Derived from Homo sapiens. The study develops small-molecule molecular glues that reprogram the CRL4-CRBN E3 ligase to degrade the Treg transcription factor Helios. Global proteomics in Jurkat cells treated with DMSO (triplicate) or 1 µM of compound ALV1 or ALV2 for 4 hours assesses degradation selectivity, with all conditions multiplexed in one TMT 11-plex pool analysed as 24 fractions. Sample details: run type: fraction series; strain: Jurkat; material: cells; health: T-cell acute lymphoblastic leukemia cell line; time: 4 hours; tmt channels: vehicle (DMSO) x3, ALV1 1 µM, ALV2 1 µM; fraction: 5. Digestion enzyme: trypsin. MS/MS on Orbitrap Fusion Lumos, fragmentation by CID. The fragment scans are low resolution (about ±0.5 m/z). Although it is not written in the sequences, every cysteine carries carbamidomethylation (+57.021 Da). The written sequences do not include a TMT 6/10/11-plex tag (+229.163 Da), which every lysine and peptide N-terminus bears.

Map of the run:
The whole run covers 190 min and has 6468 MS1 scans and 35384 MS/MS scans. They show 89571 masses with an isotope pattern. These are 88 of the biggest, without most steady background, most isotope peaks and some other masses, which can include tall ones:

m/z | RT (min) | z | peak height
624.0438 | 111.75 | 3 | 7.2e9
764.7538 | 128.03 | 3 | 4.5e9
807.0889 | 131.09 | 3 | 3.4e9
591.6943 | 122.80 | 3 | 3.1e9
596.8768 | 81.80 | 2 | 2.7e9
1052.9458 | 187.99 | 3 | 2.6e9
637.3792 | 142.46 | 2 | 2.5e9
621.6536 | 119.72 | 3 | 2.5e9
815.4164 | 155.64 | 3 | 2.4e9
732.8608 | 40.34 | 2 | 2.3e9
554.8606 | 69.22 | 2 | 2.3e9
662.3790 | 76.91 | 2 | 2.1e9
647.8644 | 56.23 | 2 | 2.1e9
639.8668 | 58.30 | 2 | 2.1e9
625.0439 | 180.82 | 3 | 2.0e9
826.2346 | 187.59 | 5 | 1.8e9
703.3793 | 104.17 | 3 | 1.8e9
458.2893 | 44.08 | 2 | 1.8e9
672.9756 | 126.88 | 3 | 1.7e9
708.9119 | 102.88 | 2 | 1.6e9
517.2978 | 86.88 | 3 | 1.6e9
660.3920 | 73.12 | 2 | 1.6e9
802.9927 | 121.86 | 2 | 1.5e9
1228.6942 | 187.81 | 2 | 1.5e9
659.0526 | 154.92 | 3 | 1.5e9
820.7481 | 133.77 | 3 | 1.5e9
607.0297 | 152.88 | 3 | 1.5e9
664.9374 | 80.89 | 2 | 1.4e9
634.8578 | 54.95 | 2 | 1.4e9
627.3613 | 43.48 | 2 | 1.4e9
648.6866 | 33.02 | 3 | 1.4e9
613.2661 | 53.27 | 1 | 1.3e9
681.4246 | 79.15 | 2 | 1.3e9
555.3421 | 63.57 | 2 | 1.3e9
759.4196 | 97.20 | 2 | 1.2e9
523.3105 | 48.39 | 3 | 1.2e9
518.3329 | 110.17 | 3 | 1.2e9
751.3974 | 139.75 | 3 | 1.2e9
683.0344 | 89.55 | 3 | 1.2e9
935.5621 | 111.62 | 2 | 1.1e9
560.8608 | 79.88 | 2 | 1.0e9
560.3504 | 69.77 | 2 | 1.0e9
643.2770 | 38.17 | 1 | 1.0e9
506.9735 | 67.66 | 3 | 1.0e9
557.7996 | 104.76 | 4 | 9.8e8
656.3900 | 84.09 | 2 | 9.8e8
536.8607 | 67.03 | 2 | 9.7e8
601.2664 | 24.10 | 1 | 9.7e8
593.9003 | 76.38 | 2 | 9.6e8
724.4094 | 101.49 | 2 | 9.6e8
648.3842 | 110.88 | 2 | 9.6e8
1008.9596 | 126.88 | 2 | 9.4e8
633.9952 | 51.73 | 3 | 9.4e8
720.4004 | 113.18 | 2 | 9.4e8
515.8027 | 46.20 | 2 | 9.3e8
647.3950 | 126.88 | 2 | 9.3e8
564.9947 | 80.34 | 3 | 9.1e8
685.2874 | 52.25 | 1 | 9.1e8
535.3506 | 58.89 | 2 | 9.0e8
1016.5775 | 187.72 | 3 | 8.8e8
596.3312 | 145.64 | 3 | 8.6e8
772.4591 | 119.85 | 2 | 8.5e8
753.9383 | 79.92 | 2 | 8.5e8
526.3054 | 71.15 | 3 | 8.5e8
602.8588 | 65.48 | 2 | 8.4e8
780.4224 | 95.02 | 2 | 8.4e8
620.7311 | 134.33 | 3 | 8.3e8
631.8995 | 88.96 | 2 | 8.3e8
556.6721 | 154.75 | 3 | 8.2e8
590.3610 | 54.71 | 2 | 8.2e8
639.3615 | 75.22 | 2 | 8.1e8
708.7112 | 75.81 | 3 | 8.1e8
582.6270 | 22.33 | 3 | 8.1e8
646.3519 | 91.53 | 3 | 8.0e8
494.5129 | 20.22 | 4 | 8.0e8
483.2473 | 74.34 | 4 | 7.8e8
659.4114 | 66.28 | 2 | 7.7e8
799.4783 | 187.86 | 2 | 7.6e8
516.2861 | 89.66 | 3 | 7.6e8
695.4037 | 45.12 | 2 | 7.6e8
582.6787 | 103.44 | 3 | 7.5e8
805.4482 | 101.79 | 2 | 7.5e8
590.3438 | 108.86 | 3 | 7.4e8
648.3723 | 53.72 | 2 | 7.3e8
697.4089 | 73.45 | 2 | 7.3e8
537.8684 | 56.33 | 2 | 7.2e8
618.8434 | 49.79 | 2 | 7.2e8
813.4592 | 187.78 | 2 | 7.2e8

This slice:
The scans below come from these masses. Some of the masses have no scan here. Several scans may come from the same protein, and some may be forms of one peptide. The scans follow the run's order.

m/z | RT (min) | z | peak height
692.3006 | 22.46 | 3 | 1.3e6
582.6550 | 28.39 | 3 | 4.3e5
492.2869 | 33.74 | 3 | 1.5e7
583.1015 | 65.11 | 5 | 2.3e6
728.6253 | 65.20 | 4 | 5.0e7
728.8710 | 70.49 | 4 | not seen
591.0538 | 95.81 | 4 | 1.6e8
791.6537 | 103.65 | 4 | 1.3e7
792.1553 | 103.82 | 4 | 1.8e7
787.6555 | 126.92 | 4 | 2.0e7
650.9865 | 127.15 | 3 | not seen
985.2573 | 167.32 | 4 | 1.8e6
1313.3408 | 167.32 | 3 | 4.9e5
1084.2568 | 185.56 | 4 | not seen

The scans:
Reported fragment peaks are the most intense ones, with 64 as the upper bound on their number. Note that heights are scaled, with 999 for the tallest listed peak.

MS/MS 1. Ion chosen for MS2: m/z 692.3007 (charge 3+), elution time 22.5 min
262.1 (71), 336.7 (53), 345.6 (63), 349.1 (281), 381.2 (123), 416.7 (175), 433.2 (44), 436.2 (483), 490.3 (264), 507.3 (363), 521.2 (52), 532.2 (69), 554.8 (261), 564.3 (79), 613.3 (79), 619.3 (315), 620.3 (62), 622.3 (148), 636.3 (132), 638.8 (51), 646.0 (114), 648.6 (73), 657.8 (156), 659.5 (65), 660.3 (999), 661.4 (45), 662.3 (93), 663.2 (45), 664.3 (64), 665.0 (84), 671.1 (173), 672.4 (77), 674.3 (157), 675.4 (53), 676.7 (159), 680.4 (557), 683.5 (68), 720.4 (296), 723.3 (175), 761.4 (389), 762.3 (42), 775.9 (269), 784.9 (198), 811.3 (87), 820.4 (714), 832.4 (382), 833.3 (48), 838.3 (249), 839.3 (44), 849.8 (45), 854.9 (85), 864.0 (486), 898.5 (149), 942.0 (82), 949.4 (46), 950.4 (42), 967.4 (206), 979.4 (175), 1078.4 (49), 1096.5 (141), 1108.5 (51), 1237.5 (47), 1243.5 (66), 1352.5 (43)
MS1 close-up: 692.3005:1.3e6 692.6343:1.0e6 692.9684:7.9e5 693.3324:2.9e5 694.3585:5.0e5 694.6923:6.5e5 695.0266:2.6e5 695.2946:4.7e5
Ion assignments: 262.1 (y2) | 349.1 (y3) | 436.2 (y4) | 507.3 (y5) | 636.3 (y6) | 723.3 (y7) | 838.3 (y8) | 967.4 (y9) | 1096.5 (y10) | 1243.5 (y11) | 622.3 (y11 2+) | 657.8 (y12 2+) | 532.2 (b3) | 761.4 (b6) | 381.2 (b6 2+) | 832.4 (b7) | 416.7 (b7 2+) | 979.4 (b8) | 1108.5 (b9) | 554.8 (b9 2+) | 1237.5 (b10) | 1352.5 (b11) | 676.7 (b11 2+) | 720.4 (b12 2+) | 784.9 (b13 2+) | 820.4 (b14 2+) | 864.0 (b15 2+) | 949.4 (y9-H2O) | 1078.4 (y10-H2O) | 613.3 (y11-H2O 2+) | 672.4 (b5-H2O) | 775.9 (b13-H2O 2+) | 811.3 (b14-H2O 2+) | 854.9 (b15-H2O 2+) | 898.5 (b16-H2O 2+) | 942.0 (b17-H2O 2+) | 662.3 (a5) | 490.3 (y5-NH3 or b8 2+) | 619.3 (b4 or b10 2+) | 762.3 (b6 iso1) | 833.3 (b7 iso1) | 839.3 (y8 iso1)
Leading candidate: AACSAAAM(ox)EEDSEASSSR
Confidence in the match: 0.99
From: Ubiquitin-protein ligase E3A (UBE3A, Q05086)

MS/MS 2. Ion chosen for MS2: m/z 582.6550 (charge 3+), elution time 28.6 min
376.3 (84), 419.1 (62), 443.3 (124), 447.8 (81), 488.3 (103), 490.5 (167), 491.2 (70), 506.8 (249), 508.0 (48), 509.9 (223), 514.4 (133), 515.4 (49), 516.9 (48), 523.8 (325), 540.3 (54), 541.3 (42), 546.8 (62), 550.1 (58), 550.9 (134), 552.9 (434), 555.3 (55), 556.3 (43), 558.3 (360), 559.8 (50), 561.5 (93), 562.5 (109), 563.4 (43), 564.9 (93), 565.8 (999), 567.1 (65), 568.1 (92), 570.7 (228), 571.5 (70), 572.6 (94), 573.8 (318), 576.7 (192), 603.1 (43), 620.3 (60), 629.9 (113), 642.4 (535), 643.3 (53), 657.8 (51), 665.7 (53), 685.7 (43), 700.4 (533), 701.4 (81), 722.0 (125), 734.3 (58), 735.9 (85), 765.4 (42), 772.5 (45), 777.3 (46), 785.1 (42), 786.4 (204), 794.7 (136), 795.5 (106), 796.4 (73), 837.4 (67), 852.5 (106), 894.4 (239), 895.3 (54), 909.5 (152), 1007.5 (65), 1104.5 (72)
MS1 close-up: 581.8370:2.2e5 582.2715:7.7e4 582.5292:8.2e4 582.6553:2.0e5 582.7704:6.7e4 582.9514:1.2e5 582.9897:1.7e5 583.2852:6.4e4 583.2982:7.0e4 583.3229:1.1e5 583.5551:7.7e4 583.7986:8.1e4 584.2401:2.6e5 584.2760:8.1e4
Ion assignments: 488.3 (y4) | 700.4 (y6) | 837.4 (y7) | 419.1 (y7 2+) | 894.4 (y8) | 447.8 (y8 2+) | 1007.5 (y9) | 1104.5 (y10) | 552.9 (y10 2+) | 443.3 (b3) | 514.4 (b4) | 642.4 (b5) | 852.5 (b7) | 909.5 (b8) | 523.8 (b9 2+) | 572.6 (b10 2+) | 629.9 (b11 2+) | 722.0 (b13 2+) | 786.4 (b14 2+) | 576.7 (prec-H2O 3+) | 515.4 (b4 iso1) | 701.4 (y6 iso1) | 895.3 (y8 iso1)
Leading candidate: AAAAQPIGHPDALER
Confidence in the match: 0.99
From: POLG alternative reading frame (POLGARF, A0A3B3IS91)

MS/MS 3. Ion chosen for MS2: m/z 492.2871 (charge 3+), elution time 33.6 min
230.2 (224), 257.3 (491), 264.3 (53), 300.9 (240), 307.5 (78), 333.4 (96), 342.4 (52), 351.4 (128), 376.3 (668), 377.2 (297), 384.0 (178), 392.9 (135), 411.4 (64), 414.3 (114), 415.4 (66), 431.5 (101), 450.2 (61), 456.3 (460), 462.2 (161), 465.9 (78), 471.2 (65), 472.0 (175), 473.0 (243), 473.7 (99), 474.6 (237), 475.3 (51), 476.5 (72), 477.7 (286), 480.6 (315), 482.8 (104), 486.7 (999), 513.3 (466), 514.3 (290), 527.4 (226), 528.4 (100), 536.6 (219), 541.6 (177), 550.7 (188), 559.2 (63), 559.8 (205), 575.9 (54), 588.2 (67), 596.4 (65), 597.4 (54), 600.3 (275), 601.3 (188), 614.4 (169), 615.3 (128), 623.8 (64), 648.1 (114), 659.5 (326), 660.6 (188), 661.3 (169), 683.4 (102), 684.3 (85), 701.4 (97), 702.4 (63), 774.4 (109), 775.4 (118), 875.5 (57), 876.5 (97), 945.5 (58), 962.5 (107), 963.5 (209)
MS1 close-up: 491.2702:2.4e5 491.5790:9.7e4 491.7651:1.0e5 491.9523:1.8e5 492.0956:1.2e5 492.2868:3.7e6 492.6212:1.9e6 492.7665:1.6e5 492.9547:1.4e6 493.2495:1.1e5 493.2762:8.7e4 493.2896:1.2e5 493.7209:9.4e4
Ion assignments: 376.3 (y1) | 513.3 (y2) | 257.3 (y2 2+) | 600.3 (y3) | 300.9 (y3 2+) | 701.4 (y4) | 351.4 (y4 2+) | 431.5 (y5 2+) | 474.6 (y6 2+) | 414.3 (b2) | 527.4 (b3) | 614.4 (b4) | 774.4 (b5) | 875.5 (b6) | 962.5 (b7) | 342.4 (y4-H2O 2+) | 465.9 (y6-H2O 2+) | 596.4 (b4-H2O) | 486.7 (prec-H2O 3+) | 528.4 (b3 iso1)
Leading candidate: ALLSCTSHK
Confidence in the match: 0.99
From: Aldo-keto reductase family 1 member B1 (AKR1B1, P15121)

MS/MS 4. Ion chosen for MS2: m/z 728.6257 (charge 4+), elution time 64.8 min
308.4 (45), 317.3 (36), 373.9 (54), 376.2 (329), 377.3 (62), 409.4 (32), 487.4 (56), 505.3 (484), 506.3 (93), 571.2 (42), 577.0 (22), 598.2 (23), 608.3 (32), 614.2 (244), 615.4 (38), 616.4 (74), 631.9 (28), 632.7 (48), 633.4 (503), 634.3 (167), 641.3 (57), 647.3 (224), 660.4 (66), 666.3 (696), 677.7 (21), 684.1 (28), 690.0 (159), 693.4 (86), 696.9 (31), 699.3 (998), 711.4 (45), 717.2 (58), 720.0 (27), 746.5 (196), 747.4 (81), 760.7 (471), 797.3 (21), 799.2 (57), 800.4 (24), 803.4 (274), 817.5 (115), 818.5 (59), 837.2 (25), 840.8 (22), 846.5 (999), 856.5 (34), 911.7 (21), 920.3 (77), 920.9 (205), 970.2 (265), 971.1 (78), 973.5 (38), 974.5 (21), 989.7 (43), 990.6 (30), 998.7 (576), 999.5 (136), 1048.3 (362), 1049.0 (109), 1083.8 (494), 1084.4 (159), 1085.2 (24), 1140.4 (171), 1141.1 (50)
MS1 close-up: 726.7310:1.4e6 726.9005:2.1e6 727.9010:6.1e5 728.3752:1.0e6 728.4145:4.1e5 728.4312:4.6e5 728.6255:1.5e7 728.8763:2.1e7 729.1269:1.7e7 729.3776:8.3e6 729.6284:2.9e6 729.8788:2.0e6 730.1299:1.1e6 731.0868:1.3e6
Ion assignments: 376.2 (y1) | 505.3 (y2) | 633.4 (y3) | 317.3 (y3 2+) | 746.5 (y4) | 373.9 (y4 2+) | 817.5 (y5) | 973.5 (y7) | 614.2 (b13 3+) | 970.2 (b14 2+) | 647.3 (b14 3+) | 998.7 (b15 2+) | 666.3 (b15 3+) | 1048.3 (b16 2+) | 699.3 (b16 3+) | 1083.8 (b17 2+) | 1140.4 (b18 2+) | 760.7 (b18 3+) | 803.4 (b19 3+) | 846.5 (b20 3+) | 616.4 (y3-NH3) | 377.3 (y1 iso1) | 506.3 (y2 iso1) | 634.3 (y3 iso1) | 747.4 (y4 iso1) | 818.5 (y5 iso1) | 974.5 (y7 iso1)
Leading candidate: HIDCAHVYQNENEVGVAIQEK
Confidence in the match: 0.99
From: Aldo-keto reductase family 1 member B1 (AKR1B1, P15121)

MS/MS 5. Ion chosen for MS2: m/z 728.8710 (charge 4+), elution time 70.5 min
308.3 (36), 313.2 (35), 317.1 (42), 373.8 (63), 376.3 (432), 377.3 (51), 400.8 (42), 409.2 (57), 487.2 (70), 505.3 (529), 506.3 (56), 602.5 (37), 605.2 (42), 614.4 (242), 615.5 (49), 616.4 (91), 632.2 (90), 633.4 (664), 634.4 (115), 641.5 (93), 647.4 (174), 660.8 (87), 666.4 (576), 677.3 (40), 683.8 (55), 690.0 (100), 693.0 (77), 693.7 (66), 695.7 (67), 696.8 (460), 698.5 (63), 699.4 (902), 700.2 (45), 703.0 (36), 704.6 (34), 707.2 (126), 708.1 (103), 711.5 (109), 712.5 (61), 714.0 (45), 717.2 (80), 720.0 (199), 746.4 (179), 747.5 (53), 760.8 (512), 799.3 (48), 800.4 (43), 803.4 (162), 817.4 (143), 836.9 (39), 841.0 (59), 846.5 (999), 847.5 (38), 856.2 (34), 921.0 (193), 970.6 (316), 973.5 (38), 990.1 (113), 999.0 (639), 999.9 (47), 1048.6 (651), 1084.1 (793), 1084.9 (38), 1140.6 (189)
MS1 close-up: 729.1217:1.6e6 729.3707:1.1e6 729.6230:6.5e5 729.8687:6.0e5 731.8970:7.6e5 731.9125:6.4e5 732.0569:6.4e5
Compared with scan 4, this peptide measures about 0.98 Da heavier. Recurring here: scan 4's y1, y2, y3, y3 2+, y4, y4 2+, y5 and y7.
Ion assignments: 376.3 (y1) | 505.3 (y2) | 633.4 (y3) | 317.1 (y3 2+) | 746.4 (y4) | 373.8 (y4 2+) | 817.4 (y5) | 409.2 (y5 2+) | 973.5 (y7) | 720.0 (y17 3+) | 677.3 (b9 2+) | 921.0 (b13 2+) | 614.4 (b13 3+) | 970.6 (b14 2+) | 647.4 (b14 3+) | 999.0 (b15 2+) | 666.4 (b15 3+) | 1048.6 (b16 2+) | 699.4 (b16 3+) | 1084.1 (b17 2+) | 1140.6 (b18 2+) | 760.8 (b18 3+) | 803.4 (b19 3+) | 846.5 (b20 3+) | 616.4 (y3-NH3) | 990.1 (b15-H2O 2+) | 377.3 (y1 iso1) | 506.3 (y2 iso1) | 634.4 (y3 iso1) | 747.5 (y4 iso1)
Leading candidate: HIDCAHVYQN(deam)ENEVGVAIQEK
Confidence in the match: 0.65
Other candidates: HIDCAHVYQNEN(deam)EVGVAIQEK (prob. 0.20)
The peaks do not settle the modification site.
From: Aldo-keto reductase family 1 member B1 (AKR1B1, P15121)

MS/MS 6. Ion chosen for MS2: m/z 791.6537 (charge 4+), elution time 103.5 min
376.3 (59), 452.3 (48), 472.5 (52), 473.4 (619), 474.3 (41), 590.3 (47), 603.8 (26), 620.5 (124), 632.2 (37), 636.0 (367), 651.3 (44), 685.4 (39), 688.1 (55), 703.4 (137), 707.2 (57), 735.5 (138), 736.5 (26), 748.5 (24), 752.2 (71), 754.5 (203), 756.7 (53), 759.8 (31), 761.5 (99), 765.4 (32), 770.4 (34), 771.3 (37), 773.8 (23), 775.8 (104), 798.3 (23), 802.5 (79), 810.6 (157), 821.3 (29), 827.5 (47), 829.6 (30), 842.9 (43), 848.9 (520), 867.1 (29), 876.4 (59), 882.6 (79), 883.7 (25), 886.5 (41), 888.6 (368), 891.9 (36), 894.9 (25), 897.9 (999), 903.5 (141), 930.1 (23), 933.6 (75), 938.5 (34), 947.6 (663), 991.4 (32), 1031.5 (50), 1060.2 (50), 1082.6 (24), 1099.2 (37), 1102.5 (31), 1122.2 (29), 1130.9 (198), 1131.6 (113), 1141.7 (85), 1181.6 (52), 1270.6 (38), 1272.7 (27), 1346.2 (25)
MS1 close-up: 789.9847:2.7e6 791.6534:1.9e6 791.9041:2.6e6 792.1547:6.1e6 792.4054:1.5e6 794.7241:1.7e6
Ion assignments: 376.3 (y1) | 473.4 (y2) | 620.5 (y3) | 735.5 (y4) | 882.6 (y5) | 1102.5 (y7) | 1270.6 (y9) | 636.0 (y9 2+) | 1082.6 (y17 2+) | 1130.9 (y18 2+) | 1181.6 (y19 2+) | 590.3 (b4) | 703.4 (b5) | 802.5 (b6) | 903.5 (b7) | 765.4 (b13 2+) | 829.6 (b14 2+) | 947.6 (b16 2+) | 1060.2 (b19 2+) | 1141.7 (b20 2+) | 761.5 (b20 3+) | 810.6 (b21 3+) | 1272.7 (b22 2+) | 848.9 (b22 3+) | 1346.2 (b23 2+) | 897.9 (b15 2+ or b23 3+) | 474.3 (y2 iso1) | 736.5 (y4 iso1) | 883.7 (y5 iso1)
Leading candidate: DSTGIVTPSGTFHQHVPAGYM(ox)DFPK
Confidence in the match: 0.99
From: Ankyrin repeat domain-containing protein 17 (ANKRD17, O75179)

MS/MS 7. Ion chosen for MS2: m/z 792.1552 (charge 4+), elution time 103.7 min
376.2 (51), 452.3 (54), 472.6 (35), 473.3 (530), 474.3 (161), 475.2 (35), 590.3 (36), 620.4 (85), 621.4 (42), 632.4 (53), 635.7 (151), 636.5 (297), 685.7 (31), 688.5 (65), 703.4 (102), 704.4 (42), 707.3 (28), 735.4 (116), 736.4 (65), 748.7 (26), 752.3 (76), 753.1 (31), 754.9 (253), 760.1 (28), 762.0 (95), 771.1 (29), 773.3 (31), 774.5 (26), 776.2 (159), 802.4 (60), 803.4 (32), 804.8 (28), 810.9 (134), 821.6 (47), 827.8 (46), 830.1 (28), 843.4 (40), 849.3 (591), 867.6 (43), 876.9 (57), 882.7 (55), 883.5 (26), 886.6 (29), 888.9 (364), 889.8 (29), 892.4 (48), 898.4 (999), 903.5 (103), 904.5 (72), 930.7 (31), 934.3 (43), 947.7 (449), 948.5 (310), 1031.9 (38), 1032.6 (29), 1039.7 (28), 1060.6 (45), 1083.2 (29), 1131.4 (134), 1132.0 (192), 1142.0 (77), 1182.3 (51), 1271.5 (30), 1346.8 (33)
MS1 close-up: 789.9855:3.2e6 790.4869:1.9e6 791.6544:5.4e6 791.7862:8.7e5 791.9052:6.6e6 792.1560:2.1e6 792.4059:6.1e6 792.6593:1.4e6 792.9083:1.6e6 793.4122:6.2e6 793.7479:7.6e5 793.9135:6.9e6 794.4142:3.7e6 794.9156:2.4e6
Ion assignments: 376.2 (y1) | 473.3 (y2) | 620.4 (y3) | 735.4 (y4) | 635.7 (y9 2+) | 886.6 (y13 2+) | 1131.4 (y18 2+) | 590.3 (b4) | 703.4 (b5) | 802.4 (b6) | 903.5 (b7) | 898.4 (b15 2+) | 947.7 (b16 2+) | 888.9 (b15-H2O 2+) | 474.3 (y2 iso1) | 621.4 (y3 iso1) | 704.4 (b5 iso1) | 736.4 (y4 iso1) | 803.4 (b6 iso1) | 904.5 (b7 iso1)
Leading candidate: DSTGIVTPSGTFHQHVPAGYM(ox)DFPK as its M+2 isotope
Confidence in the match: 0.60
Other candidates: DSTGIVTPSGTFHQ(deam)HVPAGYM(ox)DFPK as its M+1 isotope (prob. 0.35)
A deamidated peptide is hard to tell from a heavier isotope of the unmodified one.
From: Ankyrin repeat domain-containing protein 17 (ANKRD17, O75179)

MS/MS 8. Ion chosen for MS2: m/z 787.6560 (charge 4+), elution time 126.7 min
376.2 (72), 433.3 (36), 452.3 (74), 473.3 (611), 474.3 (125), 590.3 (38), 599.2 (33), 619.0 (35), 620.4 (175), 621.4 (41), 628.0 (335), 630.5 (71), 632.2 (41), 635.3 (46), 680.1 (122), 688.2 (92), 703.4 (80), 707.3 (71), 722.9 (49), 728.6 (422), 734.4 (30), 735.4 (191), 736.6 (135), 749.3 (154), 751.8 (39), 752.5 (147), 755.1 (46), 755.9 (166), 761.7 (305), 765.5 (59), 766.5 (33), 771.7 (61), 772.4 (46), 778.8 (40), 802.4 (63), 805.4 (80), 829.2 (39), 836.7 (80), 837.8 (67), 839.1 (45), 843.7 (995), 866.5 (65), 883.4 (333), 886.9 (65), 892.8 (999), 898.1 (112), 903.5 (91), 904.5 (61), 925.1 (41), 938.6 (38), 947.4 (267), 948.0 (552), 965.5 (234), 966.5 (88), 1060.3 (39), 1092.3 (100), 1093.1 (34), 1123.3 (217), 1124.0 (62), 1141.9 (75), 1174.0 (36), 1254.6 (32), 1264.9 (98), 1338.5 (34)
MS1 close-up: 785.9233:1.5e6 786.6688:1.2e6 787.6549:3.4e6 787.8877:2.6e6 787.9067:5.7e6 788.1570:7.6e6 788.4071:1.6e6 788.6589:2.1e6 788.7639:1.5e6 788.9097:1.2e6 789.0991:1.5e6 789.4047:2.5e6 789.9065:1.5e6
Compared with scan 6, the neutral mass is about 15.99 Da lighter. Shared peaks include that scan's b13 2+, b16 2+, b19 2+, b20 3+, y1, y2, y3 and y4. Moved by the same mass, divided by the ion's charge: scan 6's b21 3+ to 805.4, b22 2+ to 1264.9, b22 3+ to 843.7, y5 to 866.5, y9 to 1254.6.
Ion assignments: 376.2 (y1) | 473.3 (y2) | 620.4 (y3) | 735.4 (y4) | 866.5 (y5) | 1254.6 (y9) | 628.0 (y9 2+) | 1123.3 (y18 2+) | 749.3 (y18 3+) | 590.3 (b4) | 703.4 (b5) | 802.4 (b6) | 903.5 (b7) | 765.5 (b13 2+) | 898.1 (b15 2+) | 947.4 (b16 2+) | 1060.3 (b19 2+) | 761.7 (b20 3+) | 805.4 (b21 3+) | 1264.9 (b22 2+) | 843.7 (b22 3+) | 892.8 (b23 3+) | 474.3 (y2 iso1) | 621.4 (y3 iso1) | 904.5 (b7 iso1)
Leading candidate: DSTGIVTPSGTFHQHVPAGYMDFPK
Confidence in the match: 0.99
From: Ankyrin repeat domain-containing protein 17 (ANKRD17, O75179)

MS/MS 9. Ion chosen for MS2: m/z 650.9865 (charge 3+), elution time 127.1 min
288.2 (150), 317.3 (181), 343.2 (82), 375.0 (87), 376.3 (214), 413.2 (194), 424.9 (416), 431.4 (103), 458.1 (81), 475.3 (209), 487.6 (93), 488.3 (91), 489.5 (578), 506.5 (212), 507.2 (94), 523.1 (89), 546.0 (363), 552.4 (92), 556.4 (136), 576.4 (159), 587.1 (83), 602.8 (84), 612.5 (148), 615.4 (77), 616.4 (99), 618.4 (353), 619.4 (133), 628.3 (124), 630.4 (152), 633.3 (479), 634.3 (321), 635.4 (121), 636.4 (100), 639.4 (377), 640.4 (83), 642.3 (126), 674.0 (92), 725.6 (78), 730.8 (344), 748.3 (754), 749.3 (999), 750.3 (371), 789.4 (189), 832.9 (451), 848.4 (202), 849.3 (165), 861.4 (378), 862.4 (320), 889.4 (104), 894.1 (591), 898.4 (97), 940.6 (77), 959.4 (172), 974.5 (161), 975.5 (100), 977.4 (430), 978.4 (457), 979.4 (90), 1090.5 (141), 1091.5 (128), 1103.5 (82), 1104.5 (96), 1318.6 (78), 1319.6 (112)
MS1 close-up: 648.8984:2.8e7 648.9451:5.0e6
Ion assignments: 413.2 (y3) | 576.4 (y4) | 633.3 (y5) | 748.3 (y6) | 861.4 (y7) | 431.4 (y7 2+) | 974.5 (y8) | 487.6 (y8 2+) | 1103.5 (y9) | 552.4 (y9 2+) | 618.4 (b4) | 749.3 (b5) | 848.4 (b6) | 424.9 (b6 2+) | 977.4 (b7) | 489.5 (b7 2+) | 1090.5 (b8) | 546.0 (b8 2+) | 602.8 (b9 2+) | 1318.6 (b10) | 615.4 (y5-H2O) | 959.4 (b7-H2O) | 475.3 (a3) | 317.3 (y5 2+ or a1) | 619.4 (b4 iso1) | 750.3 (b5 iso1) | 975.5 (y8 iso1)
Leading candidate: DSADMVELLDGYTHR
Confidence in the match: 0.99
From: Kremen protein 1 (KREMEN1, Q96MU8)

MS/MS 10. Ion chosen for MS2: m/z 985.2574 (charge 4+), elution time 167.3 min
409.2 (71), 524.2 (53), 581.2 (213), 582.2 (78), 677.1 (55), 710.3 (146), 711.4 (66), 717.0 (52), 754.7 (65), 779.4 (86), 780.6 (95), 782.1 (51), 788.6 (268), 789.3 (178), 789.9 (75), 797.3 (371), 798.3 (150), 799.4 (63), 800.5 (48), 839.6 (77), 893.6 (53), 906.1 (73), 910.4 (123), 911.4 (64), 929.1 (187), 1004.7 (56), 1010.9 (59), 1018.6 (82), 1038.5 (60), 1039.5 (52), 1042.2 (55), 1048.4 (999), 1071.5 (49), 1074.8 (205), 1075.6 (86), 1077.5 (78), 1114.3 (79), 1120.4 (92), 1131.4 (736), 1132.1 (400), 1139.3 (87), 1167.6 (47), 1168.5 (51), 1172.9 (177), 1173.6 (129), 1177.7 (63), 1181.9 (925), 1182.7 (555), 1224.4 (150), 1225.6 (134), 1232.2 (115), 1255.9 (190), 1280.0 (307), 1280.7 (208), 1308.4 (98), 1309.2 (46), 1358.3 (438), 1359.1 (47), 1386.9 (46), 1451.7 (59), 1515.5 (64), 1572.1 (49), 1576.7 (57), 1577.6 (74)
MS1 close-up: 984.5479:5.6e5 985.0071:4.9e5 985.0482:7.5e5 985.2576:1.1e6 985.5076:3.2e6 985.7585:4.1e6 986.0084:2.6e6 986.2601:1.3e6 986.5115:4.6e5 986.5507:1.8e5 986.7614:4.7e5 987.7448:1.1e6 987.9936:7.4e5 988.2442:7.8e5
Ion assignments: 409.2 (y3) | 524.2 (y4) | 581.2 (y5) | 710.3 (y6) | 797.3 (y7) | 910.4 (y8) | 1038.5 (y9) | 1167.6 (y10) | 1224.4 (y11) | 1576.7 (y15) | 789.3 (y15 2+) | 839.6 (y16 2+) | 780.6 (y22 3+) | 1074.8 (b16 2+) | 1131.4 (b17 2+) | 1181.9 (b18 2+) | 1280.0 (b20 2+) | 1308.4 (b21 2+) | 1172.9 (b18-H2O 2+) | 582.2 (y5 iso1) | 711.4 (y6 iso1) | 798.3 (y7 iso1) | 911.4 (y8 iso1) | 1225.6 (y11 iso1)
Leading candidate: IQLQQQQQQSCQHLGLLTPVGVGEQLSEGDYAR
Confidence in the match: 0.90
From: Ankyrin repeat domain-containing protein 17 (ANKRD17, O75179)

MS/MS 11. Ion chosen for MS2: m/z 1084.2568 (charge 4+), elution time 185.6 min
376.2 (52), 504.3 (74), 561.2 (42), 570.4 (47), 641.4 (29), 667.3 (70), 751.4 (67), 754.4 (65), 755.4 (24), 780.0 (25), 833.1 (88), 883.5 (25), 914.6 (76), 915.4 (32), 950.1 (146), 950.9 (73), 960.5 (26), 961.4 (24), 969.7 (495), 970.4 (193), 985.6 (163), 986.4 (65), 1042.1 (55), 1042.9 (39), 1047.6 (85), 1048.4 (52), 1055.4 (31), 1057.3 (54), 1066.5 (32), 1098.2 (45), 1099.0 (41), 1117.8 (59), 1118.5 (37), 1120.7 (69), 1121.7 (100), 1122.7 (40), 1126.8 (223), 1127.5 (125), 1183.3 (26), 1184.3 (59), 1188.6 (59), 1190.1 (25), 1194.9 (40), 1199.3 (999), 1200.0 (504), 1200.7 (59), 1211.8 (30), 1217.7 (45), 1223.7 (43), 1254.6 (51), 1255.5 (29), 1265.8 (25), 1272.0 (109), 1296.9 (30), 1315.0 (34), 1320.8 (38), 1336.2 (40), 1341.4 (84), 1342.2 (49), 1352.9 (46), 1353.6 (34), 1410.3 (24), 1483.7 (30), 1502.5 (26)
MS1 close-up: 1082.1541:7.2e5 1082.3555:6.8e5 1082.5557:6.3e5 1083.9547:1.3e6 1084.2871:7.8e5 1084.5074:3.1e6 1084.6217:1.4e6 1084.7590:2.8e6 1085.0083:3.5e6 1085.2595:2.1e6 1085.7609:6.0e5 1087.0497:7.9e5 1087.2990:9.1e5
Ion assignments: 376.2 (y1) | 504.3 (y2) | 667.3 (y3) | 754.4 (y4) | 883.5 (y5) | 969.7 (y14 2+) | 1047.6 (y15 2+) | 1098.2 (y16 2+) | 1126.8 (y17 2+) | 1183.3 (y18 2+) | 833.1 (b12 2+) | 950.1 (b14 2+) | 985.6 (b15 2+) | 1042.1 (b16 2+) | 1199.3 (b19 2+) | 755.4 (y4 iso1)
Leading candidate: TFDESDFDDEAYYAALGTRPPINM(ox)EELDESYQK
Confidence in the match: 0.90
From: Lymphokine-activated killer T-cell-originated protein kinase (PBK, Q96KB5)

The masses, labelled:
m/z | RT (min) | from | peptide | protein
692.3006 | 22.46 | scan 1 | AACSAAAM(ox)EEDSEASSSR | UBE3A
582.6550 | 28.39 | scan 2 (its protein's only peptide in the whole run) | AAAAQPIGHPDALER | POLGARF (rests on one peptide)
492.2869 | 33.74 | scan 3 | ALLSCTSHK | AKR1B1
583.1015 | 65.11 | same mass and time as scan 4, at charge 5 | HIDCAHVYQNENEVGVAIQEK | AKR1B1
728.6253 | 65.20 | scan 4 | HIDCAHVYQNENEVGVAIQEK | AKR1B1
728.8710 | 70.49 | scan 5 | HIDCAHVYQN(deam)ENEVGVAIQEK (site uncertain) | AKR1B1
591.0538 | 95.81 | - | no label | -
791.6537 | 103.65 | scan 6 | DSTGIVTPSGTFHQHVPAGYM(ox)DFPK | ANKRD17
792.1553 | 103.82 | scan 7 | DSTGIVTPSGTFHQHVPAGYM(ox)DFPK as its M+2 isotope (uncertain) | ANKRD17
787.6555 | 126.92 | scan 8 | DSTGIVTPSGTFHQHVPAGYMDFPK | ANKRD17
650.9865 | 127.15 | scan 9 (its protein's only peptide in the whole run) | DSADMVELLDGYTHR | KREMEN1 (rests on one peptide)
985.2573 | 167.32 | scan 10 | IQLQQQQQQSCQHLGLLTPVGVGEQLSEGDYAR | ANKRD17
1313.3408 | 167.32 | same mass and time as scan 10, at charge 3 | IQLQQQQQQSCQHLGLLTPVGVGEQLSEGDYAR | ANKRD17
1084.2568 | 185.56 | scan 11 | TFDESDFDDEAYYAALGTRPPINM(ox)EELDESYQK | PBK

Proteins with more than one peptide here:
- Scans 3, 4 and 5: 2 peptides of Aldo-keto reductase family 1 member B1 (AKR1B1, P15121). These scans cover residues 42-62 and 300-308 of its 316 residues.
- Scans 6, 7, 8 and 10: 2 peptides of Ankyrin repeat domain-containing protein 17 (ANKRD17, O75179). These scans cover residues 896-928 and 2503-2527 of its 2603 residues.